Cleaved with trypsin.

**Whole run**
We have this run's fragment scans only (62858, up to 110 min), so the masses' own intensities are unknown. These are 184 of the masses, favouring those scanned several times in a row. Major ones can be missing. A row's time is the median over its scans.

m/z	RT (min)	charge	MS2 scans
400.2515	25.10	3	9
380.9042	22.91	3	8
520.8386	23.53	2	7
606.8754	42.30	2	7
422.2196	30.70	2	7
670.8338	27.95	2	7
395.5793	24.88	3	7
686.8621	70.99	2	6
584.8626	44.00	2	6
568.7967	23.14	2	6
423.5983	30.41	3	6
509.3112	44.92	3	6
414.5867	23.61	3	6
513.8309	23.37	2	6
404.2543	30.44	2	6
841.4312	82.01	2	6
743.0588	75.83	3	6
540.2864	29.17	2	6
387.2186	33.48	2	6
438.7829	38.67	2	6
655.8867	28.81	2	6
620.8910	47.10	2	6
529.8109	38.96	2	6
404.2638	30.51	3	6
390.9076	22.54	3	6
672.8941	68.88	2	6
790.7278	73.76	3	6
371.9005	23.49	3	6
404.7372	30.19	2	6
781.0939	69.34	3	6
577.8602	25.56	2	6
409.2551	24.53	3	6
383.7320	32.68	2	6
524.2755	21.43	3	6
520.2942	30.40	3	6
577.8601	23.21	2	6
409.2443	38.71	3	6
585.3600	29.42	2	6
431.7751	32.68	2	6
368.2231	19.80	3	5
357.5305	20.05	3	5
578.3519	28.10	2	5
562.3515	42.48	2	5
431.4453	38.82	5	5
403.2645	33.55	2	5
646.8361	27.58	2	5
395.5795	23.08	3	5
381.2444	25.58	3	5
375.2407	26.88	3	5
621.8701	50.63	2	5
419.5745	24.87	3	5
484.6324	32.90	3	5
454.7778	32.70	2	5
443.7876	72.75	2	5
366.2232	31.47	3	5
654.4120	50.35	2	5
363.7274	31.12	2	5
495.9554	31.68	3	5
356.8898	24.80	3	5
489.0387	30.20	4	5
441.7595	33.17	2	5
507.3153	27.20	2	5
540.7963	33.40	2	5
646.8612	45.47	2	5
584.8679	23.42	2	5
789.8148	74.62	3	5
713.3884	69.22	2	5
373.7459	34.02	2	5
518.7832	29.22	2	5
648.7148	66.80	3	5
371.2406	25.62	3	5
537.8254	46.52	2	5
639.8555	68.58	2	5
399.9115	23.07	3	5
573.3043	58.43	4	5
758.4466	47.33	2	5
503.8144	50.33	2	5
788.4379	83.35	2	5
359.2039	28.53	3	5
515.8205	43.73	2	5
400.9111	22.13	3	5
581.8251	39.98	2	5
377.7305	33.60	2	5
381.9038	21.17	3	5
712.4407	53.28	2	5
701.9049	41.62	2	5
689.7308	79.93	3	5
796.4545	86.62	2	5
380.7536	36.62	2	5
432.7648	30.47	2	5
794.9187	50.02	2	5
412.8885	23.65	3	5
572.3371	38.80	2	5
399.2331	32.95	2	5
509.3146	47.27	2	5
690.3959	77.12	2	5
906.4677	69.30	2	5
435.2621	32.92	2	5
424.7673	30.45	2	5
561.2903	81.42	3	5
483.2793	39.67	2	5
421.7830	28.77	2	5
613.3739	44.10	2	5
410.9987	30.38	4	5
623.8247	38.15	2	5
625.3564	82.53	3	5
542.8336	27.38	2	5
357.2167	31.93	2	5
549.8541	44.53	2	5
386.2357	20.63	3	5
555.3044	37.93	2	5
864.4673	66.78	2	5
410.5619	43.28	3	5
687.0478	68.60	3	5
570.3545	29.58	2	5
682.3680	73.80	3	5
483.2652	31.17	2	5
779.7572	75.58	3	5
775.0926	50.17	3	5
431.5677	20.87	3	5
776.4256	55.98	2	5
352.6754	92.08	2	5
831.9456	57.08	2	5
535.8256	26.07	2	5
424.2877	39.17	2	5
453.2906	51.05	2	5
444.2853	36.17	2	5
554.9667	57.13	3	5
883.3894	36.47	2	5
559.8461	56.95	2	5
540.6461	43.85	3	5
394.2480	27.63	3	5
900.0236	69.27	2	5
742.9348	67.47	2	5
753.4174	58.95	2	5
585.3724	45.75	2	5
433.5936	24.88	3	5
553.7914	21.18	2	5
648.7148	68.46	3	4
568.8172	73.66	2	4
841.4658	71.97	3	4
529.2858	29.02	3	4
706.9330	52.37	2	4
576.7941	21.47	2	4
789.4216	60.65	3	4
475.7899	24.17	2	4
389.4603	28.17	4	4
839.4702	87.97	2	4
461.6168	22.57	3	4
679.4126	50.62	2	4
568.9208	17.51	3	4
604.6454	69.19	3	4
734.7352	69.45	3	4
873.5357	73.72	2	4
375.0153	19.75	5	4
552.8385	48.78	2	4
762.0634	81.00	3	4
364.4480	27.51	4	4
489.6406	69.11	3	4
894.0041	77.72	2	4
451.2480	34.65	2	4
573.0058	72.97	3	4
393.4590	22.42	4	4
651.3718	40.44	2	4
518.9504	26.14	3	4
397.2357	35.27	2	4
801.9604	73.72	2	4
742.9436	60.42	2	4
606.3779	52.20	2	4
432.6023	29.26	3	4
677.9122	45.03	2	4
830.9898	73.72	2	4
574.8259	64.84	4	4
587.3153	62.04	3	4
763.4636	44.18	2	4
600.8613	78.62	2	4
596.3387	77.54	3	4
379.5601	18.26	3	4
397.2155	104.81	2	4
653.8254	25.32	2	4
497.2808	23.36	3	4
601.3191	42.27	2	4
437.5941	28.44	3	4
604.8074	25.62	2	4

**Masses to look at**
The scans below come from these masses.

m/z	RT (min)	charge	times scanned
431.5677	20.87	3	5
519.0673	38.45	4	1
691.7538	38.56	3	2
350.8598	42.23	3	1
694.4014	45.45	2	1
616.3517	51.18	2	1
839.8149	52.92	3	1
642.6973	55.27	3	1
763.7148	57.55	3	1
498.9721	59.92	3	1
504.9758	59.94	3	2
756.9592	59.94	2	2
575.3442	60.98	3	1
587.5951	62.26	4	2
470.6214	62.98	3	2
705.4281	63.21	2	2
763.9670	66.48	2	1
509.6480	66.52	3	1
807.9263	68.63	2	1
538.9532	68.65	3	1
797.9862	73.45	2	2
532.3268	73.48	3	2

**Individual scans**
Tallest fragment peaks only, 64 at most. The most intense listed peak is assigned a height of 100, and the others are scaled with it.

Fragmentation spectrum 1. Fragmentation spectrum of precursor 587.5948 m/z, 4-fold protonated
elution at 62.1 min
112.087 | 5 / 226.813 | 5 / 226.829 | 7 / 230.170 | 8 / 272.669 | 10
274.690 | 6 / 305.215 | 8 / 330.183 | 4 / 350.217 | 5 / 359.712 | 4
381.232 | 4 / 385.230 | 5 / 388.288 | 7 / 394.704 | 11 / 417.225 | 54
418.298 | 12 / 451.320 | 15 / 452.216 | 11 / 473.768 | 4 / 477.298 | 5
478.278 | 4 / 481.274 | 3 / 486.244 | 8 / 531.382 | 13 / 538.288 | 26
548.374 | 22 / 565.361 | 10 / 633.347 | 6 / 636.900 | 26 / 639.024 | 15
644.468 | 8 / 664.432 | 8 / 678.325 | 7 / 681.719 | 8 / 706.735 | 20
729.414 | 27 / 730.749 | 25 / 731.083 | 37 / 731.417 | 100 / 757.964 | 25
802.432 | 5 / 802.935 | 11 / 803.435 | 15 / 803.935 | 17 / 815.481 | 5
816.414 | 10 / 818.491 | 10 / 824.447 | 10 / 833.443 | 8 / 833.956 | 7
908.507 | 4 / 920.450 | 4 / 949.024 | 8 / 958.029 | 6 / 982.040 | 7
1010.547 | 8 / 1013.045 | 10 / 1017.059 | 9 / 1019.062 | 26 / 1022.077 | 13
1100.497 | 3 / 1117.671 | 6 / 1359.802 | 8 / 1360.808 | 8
Ion assignments: 112.09 is Imm-R-NH3; 305.22 is whole tag; 359.71 is b_4²⁺; 417.23 is b_5²⁺; 451.32 is y_1; 473.77 is b_6²⁺; 481.27 is b_10³⁺; 538.29 is b_7²⁺; 565.36 is y_2; 636.90 is y_8²⁺; 664.43 is y_3; 757.96 is y_10²⁺; 815.48 is y_11²⁺; 816.41 is b_5-NH3; 833.44 is b_5; 833.96 is b_12-NH3²⁺; 908.51 is y_13²⁺; 949.02 is b_14²⁺
Match: (+304.21)-ARGEDIEPLRLEVNK(+304.21)
Estimated confidence: firm

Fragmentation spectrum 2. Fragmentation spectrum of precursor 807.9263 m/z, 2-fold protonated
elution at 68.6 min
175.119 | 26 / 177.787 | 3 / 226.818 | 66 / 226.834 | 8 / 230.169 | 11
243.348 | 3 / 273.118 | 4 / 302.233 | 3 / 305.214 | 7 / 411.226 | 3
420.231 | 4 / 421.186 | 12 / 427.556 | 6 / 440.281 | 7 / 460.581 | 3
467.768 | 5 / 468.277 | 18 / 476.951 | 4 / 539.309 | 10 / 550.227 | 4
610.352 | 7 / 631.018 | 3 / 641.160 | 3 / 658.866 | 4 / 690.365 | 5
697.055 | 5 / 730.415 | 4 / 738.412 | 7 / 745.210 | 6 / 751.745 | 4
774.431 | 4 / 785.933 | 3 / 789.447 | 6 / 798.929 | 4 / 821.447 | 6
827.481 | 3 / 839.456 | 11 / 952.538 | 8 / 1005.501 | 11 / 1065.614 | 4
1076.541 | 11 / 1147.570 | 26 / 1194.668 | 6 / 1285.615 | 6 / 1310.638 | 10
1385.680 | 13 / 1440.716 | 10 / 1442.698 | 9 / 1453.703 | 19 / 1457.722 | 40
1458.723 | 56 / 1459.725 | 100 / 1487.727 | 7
Ion assignments: 175.12 is y_1; 273.12 is y_2-NH3; 305.21 is whole tag; 421.19 is y_3; 440.28 is a_1; 468.28 is b_1; 539.31 is b_2; 550.23 is y_4; 610.35 is b_3; 738.41 is b_5; 798.93 is precursor-H2O²⁺; 821.45 is b_6-H2O; 839.46 is b_6; 952.54 is b_7; 1005.50 is y_9; 1065.61 is b_8; 1076.54 is y_10; 1147.57 is y_11; 1194.67 is b_9; 1440.72 is b_11
Match: (+304.21)-YAAGATLIEMDR
Estimated confidence: fair
Other possibilities: (+304.21)-YAAGATLLEMDR [speculative]
Mass alone cannot separate the I and L versions.

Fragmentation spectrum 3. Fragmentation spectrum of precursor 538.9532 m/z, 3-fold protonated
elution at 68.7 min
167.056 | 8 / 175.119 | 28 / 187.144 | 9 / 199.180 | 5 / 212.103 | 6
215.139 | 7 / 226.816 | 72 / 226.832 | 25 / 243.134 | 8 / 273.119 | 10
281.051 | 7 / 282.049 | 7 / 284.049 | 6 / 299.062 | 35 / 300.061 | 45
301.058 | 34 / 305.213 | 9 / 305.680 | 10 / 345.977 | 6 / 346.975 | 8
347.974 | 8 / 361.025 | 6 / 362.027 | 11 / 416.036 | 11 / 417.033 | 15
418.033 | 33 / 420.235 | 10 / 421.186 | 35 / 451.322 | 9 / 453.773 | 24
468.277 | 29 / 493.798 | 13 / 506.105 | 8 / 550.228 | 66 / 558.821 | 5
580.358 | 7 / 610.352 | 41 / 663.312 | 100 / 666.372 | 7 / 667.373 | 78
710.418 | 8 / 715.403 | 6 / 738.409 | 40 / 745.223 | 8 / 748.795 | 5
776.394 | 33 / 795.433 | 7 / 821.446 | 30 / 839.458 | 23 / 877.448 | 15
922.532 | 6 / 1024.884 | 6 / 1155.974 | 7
Ion assignments: 175.12 is y_1; 187.14 is int(TL-CO); 215.14 is int(TL); 243.13 is int(IE); 273.12 is y_2-NH3; 305.21 is whole tag; 421.19 is y_3; 468.28 is b_1; 550.23 is y_4; 610.35 is b_3; 663.31 is y_5; 667.37 is b_4; 710.42 is a_5; 738.41 is b_5; 776.39 is y_6; 821.45 is b_6-H2O; 839.46 is b_6; 877.45 is y_7
Match: (+304.21)-YAAGATLIEMDR
Estimated confidence: fair
Other possibilities: (+304.21)-YAAGATLLEMDR [speculative]
Mass alone cannot separate the I and L versions.

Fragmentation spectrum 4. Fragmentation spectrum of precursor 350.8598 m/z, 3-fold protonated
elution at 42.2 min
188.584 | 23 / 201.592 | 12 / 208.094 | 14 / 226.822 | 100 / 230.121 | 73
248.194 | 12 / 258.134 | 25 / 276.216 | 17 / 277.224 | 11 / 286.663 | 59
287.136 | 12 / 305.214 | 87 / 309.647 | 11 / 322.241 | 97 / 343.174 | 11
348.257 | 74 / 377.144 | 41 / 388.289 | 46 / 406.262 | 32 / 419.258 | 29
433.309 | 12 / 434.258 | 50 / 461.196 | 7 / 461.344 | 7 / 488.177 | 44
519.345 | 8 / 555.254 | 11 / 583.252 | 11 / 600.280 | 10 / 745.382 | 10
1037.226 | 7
Ion assignments: no ion series assigned
Match: no peptide assigned

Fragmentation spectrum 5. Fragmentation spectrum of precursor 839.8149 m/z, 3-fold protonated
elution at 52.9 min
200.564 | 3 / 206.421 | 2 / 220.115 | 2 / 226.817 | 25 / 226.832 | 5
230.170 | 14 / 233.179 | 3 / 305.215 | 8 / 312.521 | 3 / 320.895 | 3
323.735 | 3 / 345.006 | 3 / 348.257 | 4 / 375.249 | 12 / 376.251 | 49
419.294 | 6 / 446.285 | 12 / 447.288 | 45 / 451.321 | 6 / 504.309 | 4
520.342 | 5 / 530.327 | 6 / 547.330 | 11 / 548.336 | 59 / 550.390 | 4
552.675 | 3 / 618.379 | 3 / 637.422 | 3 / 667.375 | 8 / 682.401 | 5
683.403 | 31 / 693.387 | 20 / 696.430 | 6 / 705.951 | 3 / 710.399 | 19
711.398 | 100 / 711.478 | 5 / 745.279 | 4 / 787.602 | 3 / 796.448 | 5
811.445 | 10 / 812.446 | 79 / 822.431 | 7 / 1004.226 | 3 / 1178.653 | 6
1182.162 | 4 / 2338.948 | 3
Ion assignments: no ion series assigned
Match: unknown

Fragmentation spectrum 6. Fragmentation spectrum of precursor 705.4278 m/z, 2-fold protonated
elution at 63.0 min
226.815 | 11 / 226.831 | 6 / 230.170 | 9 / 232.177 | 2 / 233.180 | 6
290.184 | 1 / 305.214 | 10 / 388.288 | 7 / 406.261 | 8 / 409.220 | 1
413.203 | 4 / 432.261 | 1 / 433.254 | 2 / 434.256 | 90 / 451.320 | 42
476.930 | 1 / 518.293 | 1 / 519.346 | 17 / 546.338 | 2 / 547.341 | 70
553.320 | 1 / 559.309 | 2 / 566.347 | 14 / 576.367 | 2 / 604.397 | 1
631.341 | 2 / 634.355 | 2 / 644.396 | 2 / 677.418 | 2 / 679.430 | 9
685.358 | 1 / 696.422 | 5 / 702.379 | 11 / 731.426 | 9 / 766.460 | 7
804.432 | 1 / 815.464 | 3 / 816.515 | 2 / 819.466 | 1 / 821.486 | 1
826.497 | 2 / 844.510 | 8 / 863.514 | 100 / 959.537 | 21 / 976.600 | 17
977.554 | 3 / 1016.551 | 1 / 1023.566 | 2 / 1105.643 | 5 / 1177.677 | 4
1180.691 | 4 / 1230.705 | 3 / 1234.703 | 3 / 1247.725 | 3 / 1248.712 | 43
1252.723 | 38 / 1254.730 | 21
Ion assignments: 305.21 is whole tag; 406.26 is a_1; 413.20 is int(PSLD); 432.26 is y_5²⁺; 434.26 is b_1; 451.32 is y_1; 519.35 is a_2; 547.34 is b_2; 566.35 is y_2; 644.40 is b_3; 679.43 is y_3; 696.42 is precursor-H2O²⁺; 731.43 is b_4; 766.46 is y_4; 816.52 is a_5; 826.50 is b_5-H2O; 844.51 is b_5; 863.51 is y_5; 959.54 is b_6; 976.60 is y_6
Match: (+304.21)-EIPSLDK(+304.21)
Estimated confidence: firm

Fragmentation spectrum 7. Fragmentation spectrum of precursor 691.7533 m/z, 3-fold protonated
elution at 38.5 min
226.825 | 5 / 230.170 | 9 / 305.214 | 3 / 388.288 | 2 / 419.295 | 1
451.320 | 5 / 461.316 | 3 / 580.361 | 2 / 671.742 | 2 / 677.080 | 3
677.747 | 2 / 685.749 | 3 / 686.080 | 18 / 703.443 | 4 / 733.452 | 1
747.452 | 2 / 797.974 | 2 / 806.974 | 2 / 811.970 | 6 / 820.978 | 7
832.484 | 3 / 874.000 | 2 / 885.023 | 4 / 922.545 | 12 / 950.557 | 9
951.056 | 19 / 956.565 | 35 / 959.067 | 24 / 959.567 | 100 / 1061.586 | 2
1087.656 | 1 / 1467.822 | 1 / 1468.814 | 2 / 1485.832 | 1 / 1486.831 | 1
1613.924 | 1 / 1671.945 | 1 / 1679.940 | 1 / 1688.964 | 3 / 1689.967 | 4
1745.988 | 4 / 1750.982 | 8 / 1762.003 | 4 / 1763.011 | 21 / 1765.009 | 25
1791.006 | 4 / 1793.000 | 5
Ion assignments: 305.21 is whole tag; 451.32 is y_1; 461.32 is b_1; 580.36 is y_2; 685.75 is precursor-H2O³⁺; 686.08 is precursor-NH3³⁺; 703.44 is b_3; 747.45 is b_7²⁺; 797.97 is y_8-H2O²⁺; 806.97 is y_8²⁺; 811.97 is b_8²⁺; 832.48 is b_4; 1061.59 is b_6
Match: (+304.21)-RIEETQK(+304.21)EK(+304.21)
Estimated confidence: good

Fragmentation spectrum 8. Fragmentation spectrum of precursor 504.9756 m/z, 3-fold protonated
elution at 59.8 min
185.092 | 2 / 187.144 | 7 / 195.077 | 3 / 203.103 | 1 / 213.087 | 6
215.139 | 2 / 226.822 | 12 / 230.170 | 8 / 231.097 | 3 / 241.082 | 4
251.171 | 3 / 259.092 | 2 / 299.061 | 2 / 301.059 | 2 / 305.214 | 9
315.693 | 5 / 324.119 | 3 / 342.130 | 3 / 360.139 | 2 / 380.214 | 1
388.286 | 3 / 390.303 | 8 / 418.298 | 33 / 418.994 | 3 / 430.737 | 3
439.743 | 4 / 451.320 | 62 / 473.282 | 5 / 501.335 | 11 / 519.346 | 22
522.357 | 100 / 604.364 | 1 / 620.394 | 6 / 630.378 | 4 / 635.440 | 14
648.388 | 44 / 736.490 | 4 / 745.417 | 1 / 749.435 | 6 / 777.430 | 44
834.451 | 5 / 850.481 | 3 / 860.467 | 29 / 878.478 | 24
Ion assignments: 187.14 is int(TL-CO); 203.10 is int(TE-CO); 213.09 is int(TE-H2O); 215.14 is int(TL); 231.10 is int(TE); 241.08 is int(EE-H2O); 259.09 is int(EE); 305.21 is whole tag; 342.13 is int(TEE-H2O); 360.14 is int(TEE); 390.30 is a_1; 418.30 is b_1; 451.32 is y_1; 501.34 is b_2-H2O; 519.35 is b_2; 522.36 is y_2; 620.39 is a_3; 630.38 is b_3-H2O; 635.44 is y_3; 648.39 is b_3; 736.49 is y_4; 749.44 is a_4; 777.43 is b_4; 850.48 is a_5; 860.47 is b_5-H2O; 878.48 is b_5
Match: (+304.21)-ITEETLAK(+304.21)
Estimated confidence: firm

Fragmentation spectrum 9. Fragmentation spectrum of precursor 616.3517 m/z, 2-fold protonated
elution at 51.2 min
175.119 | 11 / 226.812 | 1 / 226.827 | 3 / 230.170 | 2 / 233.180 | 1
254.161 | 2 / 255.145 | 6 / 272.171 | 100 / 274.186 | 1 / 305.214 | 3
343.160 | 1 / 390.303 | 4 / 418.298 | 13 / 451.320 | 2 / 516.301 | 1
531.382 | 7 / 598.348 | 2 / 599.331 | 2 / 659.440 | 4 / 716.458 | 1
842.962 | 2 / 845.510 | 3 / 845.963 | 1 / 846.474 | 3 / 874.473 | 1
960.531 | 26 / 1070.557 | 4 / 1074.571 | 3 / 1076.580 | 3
Ion assignments: 175.12 is y_1; 254.16 is y_2-H2O; 255.15 is y_2-NH3; 272.17 is y_2; 305.21 is whole tag; 390.30 is a_1; 418.30 is b_1; 531.38 is b_2; 659.44 is b_3; 716.46 is b_4; 845.51 is b_5; 960.53 is b_6
Match: (+304.21)-LLQGEDPR
Estimated confidence: good

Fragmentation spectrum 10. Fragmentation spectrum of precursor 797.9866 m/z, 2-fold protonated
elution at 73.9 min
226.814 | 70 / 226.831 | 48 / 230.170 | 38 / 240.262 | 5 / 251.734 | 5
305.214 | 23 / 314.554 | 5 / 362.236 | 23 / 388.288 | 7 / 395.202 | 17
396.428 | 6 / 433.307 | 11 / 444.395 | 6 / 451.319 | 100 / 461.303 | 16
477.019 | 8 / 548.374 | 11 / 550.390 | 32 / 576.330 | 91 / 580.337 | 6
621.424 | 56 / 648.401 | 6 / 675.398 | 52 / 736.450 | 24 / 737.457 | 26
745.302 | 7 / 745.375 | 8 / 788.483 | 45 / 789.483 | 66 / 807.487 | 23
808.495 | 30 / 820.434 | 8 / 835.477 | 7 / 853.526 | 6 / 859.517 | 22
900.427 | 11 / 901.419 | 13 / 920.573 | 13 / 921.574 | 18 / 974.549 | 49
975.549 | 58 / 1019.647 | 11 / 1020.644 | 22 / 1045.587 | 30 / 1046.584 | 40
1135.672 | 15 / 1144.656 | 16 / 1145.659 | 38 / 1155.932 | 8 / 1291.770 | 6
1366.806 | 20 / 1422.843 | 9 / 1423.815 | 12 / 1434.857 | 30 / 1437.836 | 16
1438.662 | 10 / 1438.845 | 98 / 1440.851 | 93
Ion assignments: 305.21 is whole tag; 362.24 is b_1; 433.31 is a_2; 451.32 is y_1; 461.30 is b_2; 550.39 is y_2; 576.33 is b_3; 621.42 is y_3; 675.40 is b_4; 736.45 is y_4; 788.48 is b_5; 807.49 is y_5; 859.52 is b_6; 920.57 is y_6; 974.55 is b_7; 975.55 is b_7 M+1; 1019.65 is y_7; 1045.59 is b_8; 1144.66 is b_9
Match: (+304.21)-GVN(+0.98)VLADAVK(+304.21)
Estimated confidence: firm

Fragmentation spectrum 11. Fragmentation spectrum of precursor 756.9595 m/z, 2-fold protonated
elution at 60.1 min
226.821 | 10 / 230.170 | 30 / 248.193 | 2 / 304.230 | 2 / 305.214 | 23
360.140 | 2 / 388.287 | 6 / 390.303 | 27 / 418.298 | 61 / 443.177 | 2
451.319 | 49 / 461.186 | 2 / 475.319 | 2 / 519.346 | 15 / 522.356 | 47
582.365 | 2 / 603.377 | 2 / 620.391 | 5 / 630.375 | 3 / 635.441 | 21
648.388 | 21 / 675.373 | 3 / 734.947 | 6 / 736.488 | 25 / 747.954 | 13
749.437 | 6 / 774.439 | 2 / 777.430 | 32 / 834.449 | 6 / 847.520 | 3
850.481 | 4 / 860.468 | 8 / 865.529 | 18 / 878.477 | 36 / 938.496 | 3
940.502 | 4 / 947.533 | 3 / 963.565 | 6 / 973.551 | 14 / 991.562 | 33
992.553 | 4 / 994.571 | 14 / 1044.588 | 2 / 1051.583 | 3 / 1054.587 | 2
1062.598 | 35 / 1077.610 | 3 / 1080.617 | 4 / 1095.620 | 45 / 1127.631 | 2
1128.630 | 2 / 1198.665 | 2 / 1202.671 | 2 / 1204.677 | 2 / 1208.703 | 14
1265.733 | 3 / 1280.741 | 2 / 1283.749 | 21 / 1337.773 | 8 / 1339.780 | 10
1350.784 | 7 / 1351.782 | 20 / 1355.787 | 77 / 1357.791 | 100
The same neutral mass as scan 8, at another charge and at about the same time. Shared peaks include that scan's b_2, b_3, b_4, b_5, y_1, y_2, y_3 and y_4.
Ion assignments: 305.21 is whole tag; 360.14 is int(TEE); 390.30 is a_1; 418.30 is b_1; 451.32 is y_1; 461.19 is int(TEET); 519.35 is b_2; 522.36 is y_2; 620.39 is a_3; 630.38 is b_3-H2O; 635.44 is y_3; 648.39 is b_3; 736.49 is y_4; 747.95 is precursor-H2O²⁺; 749.44 is a_4; 777.43 is b_4; 847.52 is y_5-H2O; 850.48 is a_5; 860.47 is b_5-H2O; 865.53 is y_5; 878.48 is b_5; 963.57 is a_6; 973.55 is b_6-H2O; 991.56 is b_6; 994.57 is y_6; 1044.59 is b_7-H2O; 1062.60 is b_7; 1077.61 is y_7-H2O; 1095.62 is y_7
Match: (+304.21)-ITEETLAK(+304.21)
Estimated confidence: firm

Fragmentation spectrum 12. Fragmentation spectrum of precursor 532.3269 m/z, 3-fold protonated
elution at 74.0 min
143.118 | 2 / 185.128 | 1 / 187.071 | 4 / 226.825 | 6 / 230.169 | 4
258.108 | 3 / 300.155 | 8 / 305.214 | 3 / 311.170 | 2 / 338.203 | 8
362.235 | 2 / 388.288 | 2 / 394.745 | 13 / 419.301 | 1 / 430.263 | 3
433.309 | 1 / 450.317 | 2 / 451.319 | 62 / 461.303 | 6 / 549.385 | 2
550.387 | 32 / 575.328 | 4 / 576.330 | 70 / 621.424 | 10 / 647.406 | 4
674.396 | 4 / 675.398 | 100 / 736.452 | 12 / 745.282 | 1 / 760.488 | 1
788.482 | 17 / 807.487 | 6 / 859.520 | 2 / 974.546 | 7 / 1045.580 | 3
Same neutral mass as scan 10, at another charge and at about the same time. Shared peaks include scan 10's b_6, b_7, b_8, y_1, y_2, y_3, y_4 and y_5.
Ion assignments: 185.13 is int(LA); 187.07 is int(AD); 258.11 is int(ADA); 300.16 is int(LAD); 305.21 is whole tag; 362.24 is b_1; 433.31 is a_2; 451.32 is y_1; 461.30 is b_2; 550.39 is y_2; 576.33 is b_3; 621.42 is y_3; 647.41 is a_4; 675.40 is b_4; 736.45 is y_4; 760.49 is a_5; 788.48 is b_5; 807.49 is y_5; 859.52 is b_6; 974.55 is b_7; 1045.58 is b_8
Match: (+304.21)-GVN(+0.98)VLADAVK(+304.21)
Estimated confidence: firm

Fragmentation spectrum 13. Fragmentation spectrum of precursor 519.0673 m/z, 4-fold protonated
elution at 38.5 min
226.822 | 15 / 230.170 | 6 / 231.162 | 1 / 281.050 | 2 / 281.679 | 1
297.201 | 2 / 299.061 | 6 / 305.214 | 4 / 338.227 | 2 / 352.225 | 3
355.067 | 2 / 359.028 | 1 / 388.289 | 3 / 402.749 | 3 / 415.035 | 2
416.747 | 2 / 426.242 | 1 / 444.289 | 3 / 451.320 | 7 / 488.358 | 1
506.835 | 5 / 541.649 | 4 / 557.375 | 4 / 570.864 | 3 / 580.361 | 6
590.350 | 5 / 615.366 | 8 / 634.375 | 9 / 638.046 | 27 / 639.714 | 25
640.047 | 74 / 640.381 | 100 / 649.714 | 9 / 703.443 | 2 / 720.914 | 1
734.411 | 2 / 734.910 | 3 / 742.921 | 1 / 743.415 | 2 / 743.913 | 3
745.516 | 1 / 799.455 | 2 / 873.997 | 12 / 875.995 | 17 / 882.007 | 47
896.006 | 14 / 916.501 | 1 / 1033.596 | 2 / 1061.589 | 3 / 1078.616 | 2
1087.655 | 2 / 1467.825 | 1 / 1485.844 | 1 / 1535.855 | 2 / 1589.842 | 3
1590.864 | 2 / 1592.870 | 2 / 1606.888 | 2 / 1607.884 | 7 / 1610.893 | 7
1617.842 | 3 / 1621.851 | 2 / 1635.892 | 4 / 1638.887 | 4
Same neutral mass as scan 7, in a different charge state and at about the same time. The peaks in common include that scan's b_3, b_6, y_1 and y_2.
Ion assignments: 231.16 is b_1²⁺; 281.68 is y_2-H2O²⁺; 305.21 is whole tag; 338.23 is y_3³⁺; 352.23 is b_3²⁺; 416.75 is b_4²⁺; 451.32 is y_1; 506.84 is y_3²⁺; 541.65 is b_8³⁺; 557.38 is b_2-NH3; 570.86 is y_4²⁺; 580.36 is y_2; 703.44 is b_3; 916.50 is b_5-NH3; 1033.60 is a_6; 1061.59 is b_6
Match: (+304.21)-RIEETQK(+304.21)EK(+304.21)
Estimated confidence: good

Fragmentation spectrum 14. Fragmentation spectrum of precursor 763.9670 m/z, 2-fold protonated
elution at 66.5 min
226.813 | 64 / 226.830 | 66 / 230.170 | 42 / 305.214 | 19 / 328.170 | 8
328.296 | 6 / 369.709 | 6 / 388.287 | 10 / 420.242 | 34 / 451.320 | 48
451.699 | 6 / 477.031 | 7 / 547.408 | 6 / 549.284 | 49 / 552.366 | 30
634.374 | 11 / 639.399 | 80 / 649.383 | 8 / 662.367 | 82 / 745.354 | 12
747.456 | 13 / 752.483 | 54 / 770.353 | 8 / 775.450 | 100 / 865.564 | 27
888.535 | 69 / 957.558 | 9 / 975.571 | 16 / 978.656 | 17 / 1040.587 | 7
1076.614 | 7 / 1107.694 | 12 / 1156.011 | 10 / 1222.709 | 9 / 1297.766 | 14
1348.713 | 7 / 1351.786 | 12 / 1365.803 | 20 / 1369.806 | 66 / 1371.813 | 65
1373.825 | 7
Ion assignments: 305.21 is whole tag; 420.24 is b_1; 451.32 is y_1; 549.28 is b_2; 552.37 is y_2; 634.37 is a_3; 639.40 is y_3; 662.37 is b_3; 747.46 is a_4; 752.48 is y_4; 775.45 is b_4; 865.56 is y_5; 888.54 is b_5; 957.56 is b_6-H2O; 975.57 is b_6; 978.66 is y_6; 1076.61 is b_7; 1107.69 is y_7
Match: (+304.21)-DELIISTK(+304.21)
Estimated confidence: firm

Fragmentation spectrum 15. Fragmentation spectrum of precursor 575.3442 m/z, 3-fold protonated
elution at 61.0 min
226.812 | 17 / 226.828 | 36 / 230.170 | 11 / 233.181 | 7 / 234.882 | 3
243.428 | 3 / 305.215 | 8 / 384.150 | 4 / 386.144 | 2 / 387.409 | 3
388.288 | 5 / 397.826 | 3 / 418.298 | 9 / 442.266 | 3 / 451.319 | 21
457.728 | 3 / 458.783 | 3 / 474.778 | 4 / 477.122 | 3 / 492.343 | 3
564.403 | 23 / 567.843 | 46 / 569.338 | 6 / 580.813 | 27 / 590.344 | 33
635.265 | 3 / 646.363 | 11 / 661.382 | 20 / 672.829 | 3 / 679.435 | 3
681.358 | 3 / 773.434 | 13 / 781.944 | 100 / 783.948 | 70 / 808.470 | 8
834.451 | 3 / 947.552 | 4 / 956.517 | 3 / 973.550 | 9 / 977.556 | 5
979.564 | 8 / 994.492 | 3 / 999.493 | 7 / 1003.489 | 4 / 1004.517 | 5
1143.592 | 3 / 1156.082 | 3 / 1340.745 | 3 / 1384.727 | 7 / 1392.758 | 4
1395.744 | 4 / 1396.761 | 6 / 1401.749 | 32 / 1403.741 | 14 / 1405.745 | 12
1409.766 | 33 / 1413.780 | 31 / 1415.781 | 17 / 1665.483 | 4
Ion assignments: 305.22 is whole tag; 418.30 is b_1; 451.32 is y_1; 458.78 is b_6²⁺; 564.40 is y_2; 567.84 is y_7²⁺; 569.34 is precursor-H2O³⁺; 580.81 is b_8²⁺; 590.34 is b_3; 661.38 is b_4; 679.44 is y_3; 808.47 is y_4; 947.55 is y_5-NH3; 1143.59 is b_8-NH3
Match: (+304.21)-LGDAVREDLK(+304.21)
Estimated confidence: firm

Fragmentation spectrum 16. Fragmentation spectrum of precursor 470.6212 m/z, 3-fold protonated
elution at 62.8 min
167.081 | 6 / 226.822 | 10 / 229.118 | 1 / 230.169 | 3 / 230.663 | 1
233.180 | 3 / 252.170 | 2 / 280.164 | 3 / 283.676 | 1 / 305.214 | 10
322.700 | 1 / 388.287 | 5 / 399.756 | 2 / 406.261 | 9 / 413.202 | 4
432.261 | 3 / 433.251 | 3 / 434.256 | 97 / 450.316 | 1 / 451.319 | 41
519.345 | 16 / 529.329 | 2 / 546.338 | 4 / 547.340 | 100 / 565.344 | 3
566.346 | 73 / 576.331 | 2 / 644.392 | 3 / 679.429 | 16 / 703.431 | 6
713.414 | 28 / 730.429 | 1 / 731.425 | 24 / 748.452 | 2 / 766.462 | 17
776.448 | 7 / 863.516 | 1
The same neutral mass as scan 6, at another charge and at about the same time. Shared peaks include scan 6's b_3, b_4, y_1, y_2, y_3, y_4, y_5 and y_5²⁺.
Ion assignments: 229.12 is int(LD); 283.68 is y_2²⁺; 305.21 is whole tag; 406.26 is a_1; 413.20 is int(PSLD); 432.26 is y_5²⁺; 434.26 is b_1; 451.32 is y_1; 519.35 is a_2; 529.33 is b_2-H2O; 547.34 is b_2; 566.35 is y_2; 644.39 is b_3; 679.43 is y_3; 703.43 is a_4; 713.41 is b_4-H2O; 731.43 is b_4; 748.45 is y_4-H2O; 766.46 is y_4; 863.52 is y_5
Match: (+304.21)-EIPSLDK(+304.21)
Estimated confidence: firm

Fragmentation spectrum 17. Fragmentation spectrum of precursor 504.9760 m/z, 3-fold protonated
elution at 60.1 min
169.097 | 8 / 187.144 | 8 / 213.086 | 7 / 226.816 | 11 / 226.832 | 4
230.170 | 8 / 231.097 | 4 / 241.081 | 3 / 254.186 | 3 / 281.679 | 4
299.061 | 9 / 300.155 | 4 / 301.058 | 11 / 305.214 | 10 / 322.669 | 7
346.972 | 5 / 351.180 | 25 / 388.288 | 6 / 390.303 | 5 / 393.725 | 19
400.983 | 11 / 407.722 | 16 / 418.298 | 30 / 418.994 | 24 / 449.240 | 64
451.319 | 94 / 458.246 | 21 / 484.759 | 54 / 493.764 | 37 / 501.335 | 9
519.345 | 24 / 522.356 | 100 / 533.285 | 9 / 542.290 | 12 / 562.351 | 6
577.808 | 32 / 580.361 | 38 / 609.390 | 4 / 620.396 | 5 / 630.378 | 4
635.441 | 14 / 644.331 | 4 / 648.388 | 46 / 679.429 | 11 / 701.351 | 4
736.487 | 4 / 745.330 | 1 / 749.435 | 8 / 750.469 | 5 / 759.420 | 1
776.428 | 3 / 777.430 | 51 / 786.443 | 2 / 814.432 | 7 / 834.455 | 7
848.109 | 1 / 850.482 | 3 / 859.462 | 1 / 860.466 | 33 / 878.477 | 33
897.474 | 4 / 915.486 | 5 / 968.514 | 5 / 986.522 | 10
The same precursor as scan 8 and at about the same time. Recurring here: that scan's b_2, b_3, b_4, b_5, y_1, y_2, y_3 and y_4.
Ion assignments: 213.09 is int(TE-H2O); 231.10 is int(TE); 305.21 is whole tag; 390.30 is a_1; 418.30 is b_1; 451.32 is y_1; 501.34 is b_2-H2O; 519.35 is b_2; 522.36 is y_2; 620.40 is a_3; 630.38 is b_3-H2O; 635.44 is y_3; 648.39 is b_3; 736.49 is y_4; 749.44 is a_4; 759.42 is b_4-H2O; 777.43 is b_4; 850.48 is a_5; 860.47 is b_5-H2O; 878.48 is b_5
Match: (+304.21)-ITEETLAK(+304.21)
Estimated confidence: firm
Another precursor seems to contribute: (+304.21)-SHDGLTAPAIAVEK(+304.21), charge 4, m/z 505.04; its peaks: 580.36 is y_2; 644.33 is b_3; 679.43 is y_3; 701.35 is b_4; 750.47 is y_4; 814.43 is b_5; 915.49 is b_6; 986.52 is b_7

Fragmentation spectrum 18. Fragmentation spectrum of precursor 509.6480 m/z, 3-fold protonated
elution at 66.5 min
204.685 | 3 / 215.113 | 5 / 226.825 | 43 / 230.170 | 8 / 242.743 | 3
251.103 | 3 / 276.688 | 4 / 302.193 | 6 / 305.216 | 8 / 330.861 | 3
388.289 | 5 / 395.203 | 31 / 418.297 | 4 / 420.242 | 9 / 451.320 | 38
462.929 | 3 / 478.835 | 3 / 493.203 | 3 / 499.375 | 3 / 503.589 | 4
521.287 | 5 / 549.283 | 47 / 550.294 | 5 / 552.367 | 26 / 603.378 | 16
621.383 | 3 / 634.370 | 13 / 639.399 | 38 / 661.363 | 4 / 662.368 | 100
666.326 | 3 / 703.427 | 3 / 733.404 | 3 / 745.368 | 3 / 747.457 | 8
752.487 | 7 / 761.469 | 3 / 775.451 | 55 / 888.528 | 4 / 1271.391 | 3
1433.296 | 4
The same neutral mass as scan 14, in a different charge state and at about the same time. The peaks in common include scan 14's b_2, b_3, b_4, b_5, y_1, y_2, y_3 and y_4.
Ion assignments: 276.69 is y_2²⁺; 305.22 is whole tag; 420.24 is b_1; 451.32 is y_1; 521.29 is a_2; 549.28 is b_2; 552.37 is y_2; 621.38 is y_3-H2O; 634.37 is a_3; 639.40 is y_3; 662.37 is b_3; 747.46 is a_4; 752.49 is y_4; 775.45 is b_4; 888.53 is b_5
Match: (+304.21)-DELIISTK(+304.21)
Estimated confidence: firm

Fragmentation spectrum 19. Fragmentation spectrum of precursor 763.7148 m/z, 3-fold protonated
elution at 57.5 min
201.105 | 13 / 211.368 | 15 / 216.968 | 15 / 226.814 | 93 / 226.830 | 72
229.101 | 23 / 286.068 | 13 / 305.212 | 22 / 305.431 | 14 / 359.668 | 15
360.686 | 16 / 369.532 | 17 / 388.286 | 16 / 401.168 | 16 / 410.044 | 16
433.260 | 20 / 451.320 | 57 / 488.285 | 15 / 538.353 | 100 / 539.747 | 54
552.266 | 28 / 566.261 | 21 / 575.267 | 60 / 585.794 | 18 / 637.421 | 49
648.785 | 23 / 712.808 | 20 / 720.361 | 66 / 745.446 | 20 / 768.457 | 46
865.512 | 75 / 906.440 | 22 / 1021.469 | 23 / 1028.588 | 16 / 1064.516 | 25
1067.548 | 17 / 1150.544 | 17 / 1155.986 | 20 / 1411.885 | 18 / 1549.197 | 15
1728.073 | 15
Ion assignments: 201.11 is int(PM-CO); 229.10 is int(PM); 305.21 is whole tag; 360.69 is b_3²⁺; 433.26 is y_5²⁺; 451.32 is y_1; 488.29 is y_6-H2O²⁺; 538.35 is y_2; 539.75 is b_6²⁺; 566.26 is b_7-H2O²⁺; 575.27 is b_7²⁺; 637.42 is y_3; 648.79 is b_8²⁺; 712.81 is b_9²⁺; 720.36 is b_3; 768.46 is y_4; 865.51 is y_5; 906.44 is b_4; 1021.47 is b_5
Match: (+304.21)-HYDWN(+0.98)GAM(+15.99)QPMVSK(+304.21)
Estimated confidence: firm

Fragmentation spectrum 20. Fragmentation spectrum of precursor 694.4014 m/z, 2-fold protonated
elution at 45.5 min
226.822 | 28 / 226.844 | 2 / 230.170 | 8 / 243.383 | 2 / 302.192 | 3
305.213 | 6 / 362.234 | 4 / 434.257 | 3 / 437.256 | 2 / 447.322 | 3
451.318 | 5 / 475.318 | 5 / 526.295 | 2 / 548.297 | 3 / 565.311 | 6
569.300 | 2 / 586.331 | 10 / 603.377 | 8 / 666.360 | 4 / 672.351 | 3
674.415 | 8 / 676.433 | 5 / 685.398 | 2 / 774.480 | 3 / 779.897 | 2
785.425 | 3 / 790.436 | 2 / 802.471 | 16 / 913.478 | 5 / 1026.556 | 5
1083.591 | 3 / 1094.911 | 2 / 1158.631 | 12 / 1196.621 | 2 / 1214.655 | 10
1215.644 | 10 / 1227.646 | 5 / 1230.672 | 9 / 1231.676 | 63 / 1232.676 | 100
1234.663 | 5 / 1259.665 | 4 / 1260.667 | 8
Ion assignments: 305.21 is whole tag; 362.23 is b_1; 447.32 is a_2; 475.32 is b_2; 569.30 is y_6-NH3; 586.33 is y_6; 603.38 is b_3; 674.42 is b_4; 685.40 is precursor-H2O²⁺; 774.48 is a_5; 785.43 is y_8; 802.47 is b_5; 913.48 is y_9; 1026.56 is y_10
Match: (+304.21)-GLQAQPSIGGR
Estimated confidence: firm

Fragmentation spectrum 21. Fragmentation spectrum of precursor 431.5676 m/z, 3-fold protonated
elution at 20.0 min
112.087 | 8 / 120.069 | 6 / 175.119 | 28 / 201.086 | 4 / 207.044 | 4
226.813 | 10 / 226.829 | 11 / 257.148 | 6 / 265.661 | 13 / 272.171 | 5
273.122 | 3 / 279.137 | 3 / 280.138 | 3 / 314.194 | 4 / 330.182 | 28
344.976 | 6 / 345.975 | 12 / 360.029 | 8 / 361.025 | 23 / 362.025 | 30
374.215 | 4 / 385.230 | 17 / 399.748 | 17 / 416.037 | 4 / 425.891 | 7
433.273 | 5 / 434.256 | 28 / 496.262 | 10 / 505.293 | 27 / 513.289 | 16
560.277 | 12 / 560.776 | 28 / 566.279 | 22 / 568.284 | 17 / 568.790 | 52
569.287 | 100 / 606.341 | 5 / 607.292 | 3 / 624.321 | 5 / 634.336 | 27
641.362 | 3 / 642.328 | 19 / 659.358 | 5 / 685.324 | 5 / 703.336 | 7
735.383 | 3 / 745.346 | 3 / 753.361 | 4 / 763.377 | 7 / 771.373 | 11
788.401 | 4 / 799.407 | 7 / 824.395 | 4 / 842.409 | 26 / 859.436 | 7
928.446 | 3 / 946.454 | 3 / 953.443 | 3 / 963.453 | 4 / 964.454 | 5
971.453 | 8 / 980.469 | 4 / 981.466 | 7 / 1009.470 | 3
Ion assignments: 112.09 is Imm-R-NH3; 175.12 is y_1; 257.15 is y_4-NH3²⁺; 265.66 is y_4²⁺; 314.19 is y_2-NH3; 330.18 is y_5²⁺; 385.23 is y_3-NH3; 425.89 is precursor-NH3³⁺; 434.26 is b_1; 505.29 is b_2; 513.29 is y_4-NH3; 606.34 is a_3; 634.34 is b_3; 642.33 is y_5-NH3; 659.36 is y_5; 735.38 is a_4; 763.38 is b_4; 771.37 is y_6-NH3; 788.40 is y_6; 842.41 is y_7-NH3; 859.44 is y_7
Match: (+304.21)-EAEEQARR
Estimated confidence: firm

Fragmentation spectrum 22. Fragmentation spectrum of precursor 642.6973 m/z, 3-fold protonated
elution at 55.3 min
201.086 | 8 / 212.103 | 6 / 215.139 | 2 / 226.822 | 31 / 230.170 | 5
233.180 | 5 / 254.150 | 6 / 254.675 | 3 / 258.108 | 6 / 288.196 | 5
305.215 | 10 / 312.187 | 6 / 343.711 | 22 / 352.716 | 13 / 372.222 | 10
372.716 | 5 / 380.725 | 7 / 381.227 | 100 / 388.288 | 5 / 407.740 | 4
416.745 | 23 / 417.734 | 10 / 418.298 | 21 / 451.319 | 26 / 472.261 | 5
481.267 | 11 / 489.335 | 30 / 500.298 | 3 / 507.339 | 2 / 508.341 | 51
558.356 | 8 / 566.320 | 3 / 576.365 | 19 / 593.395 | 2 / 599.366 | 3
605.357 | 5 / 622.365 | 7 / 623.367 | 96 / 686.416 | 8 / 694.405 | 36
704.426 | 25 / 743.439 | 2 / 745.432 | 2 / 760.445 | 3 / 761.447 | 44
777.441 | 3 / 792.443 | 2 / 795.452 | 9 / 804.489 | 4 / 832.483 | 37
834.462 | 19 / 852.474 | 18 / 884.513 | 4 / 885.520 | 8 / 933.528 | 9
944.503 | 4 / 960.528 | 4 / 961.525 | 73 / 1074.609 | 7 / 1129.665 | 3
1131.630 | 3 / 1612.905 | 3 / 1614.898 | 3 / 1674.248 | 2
Ion assignments: 201.09 is int(AE); 254.68 is y_2²⁺; 258.11 is int(GAE); 305.22 is whole tag; 312.19 is y_3²⁺; 417.73 is y_6-H2O²⁺; 418.30 is b_1; 451.32 is y_1; 489.34 is b_2; 508.34 is y_2; 558.36 is b_3-H2O; 576.37 is b_3; 605.36 is y_3-H2O; 623.37 is y_3; 686.42 is b_4-H2O; 694.41 is y_4; 704.43 is b_4; 743.44 is b_5-H2O; 761.45 is b_5; 777.44 is y_5-H2O; 795.45 is y_5; 804.49 is a_6; 832.48 is b_6; 834.46 is y_6-H2O; 852.47 is y_6; 933.53 is a_7; 944.50 is b_7-NH3; 961.53 is b_7; 1074.61 is b_8; 1131.63 is b_9
Match: (+304.21)-LASQGAELGTAN(+0.98)GK(+304.21)
Estimated confidence: firm

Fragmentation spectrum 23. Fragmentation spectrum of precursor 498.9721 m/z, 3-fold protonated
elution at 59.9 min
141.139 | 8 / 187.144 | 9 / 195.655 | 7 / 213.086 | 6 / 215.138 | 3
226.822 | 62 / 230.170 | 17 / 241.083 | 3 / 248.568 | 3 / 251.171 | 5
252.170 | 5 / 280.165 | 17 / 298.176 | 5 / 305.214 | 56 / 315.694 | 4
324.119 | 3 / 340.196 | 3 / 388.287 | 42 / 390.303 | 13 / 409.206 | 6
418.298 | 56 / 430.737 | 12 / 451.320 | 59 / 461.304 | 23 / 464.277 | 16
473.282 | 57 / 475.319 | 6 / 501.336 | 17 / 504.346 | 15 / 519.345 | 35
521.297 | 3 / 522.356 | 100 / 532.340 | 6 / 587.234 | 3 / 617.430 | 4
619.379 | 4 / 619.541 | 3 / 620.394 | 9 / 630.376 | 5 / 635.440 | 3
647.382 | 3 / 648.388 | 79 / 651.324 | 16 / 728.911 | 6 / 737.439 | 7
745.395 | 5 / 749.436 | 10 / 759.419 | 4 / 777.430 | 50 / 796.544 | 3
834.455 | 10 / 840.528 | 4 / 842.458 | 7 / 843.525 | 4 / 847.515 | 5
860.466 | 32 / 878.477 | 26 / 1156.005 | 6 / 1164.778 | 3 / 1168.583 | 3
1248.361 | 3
Ion assignments: no ion series assigned
Match: not identified

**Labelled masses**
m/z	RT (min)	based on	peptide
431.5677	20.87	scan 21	(+304.21)-EAEEQARR
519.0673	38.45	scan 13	(+304.21)-RIEETQK(+304.21)EK(+304.21)
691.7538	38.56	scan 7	(+304.21)-RIEETQK(+304.21)EK(+304.21)
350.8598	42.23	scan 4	unlabelled
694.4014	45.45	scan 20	(+304.21)-GLQAQPSIGGR
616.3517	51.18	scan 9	(+304.21)-LLQGEDPR
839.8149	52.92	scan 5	unlabelled
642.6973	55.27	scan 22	(+304.21)-LASQGAELGTAN(+0.98)GK(+304.21)
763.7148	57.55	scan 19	(+304.21)-HYDWN(+0.98)GAM(+15.99)QPMVSK(+304.21)
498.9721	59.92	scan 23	unlabelled
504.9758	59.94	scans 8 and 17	(+304.21)-ITEETLAK(+304.21)
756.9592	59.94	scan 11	(+304.21)-ITEETLAK(+304.21)
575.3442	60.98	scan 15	(+304.21)-LGDAVREDLK(+304.21)
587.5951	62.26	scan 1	(+304.21)-ARGEDIEPLRLEVNK(+304.21)
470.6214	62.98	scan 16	(+304.21)-EIPSLDK(+304.21)
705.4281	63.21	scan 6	(+304.21)-EIPSLDK(+304.21)
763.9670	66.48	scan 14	(+304.21)-DELIISTK(+304.21)
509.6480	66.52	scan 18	(+304.21)-DELIISTK(+304.21)
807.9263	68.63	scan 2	(+304.21)-YAAGATLIEMDR (I or L uncertain)
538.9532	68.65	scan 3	(+304.21)-YAAGATLIEMDR (I or L uncertain)
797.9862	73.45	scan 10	(+304.21)-GVN(+0.98)VLADAVK(+304.21)
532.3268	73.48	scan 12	(+304.21)-GVN(+0.98)VLADAVK(+304.21)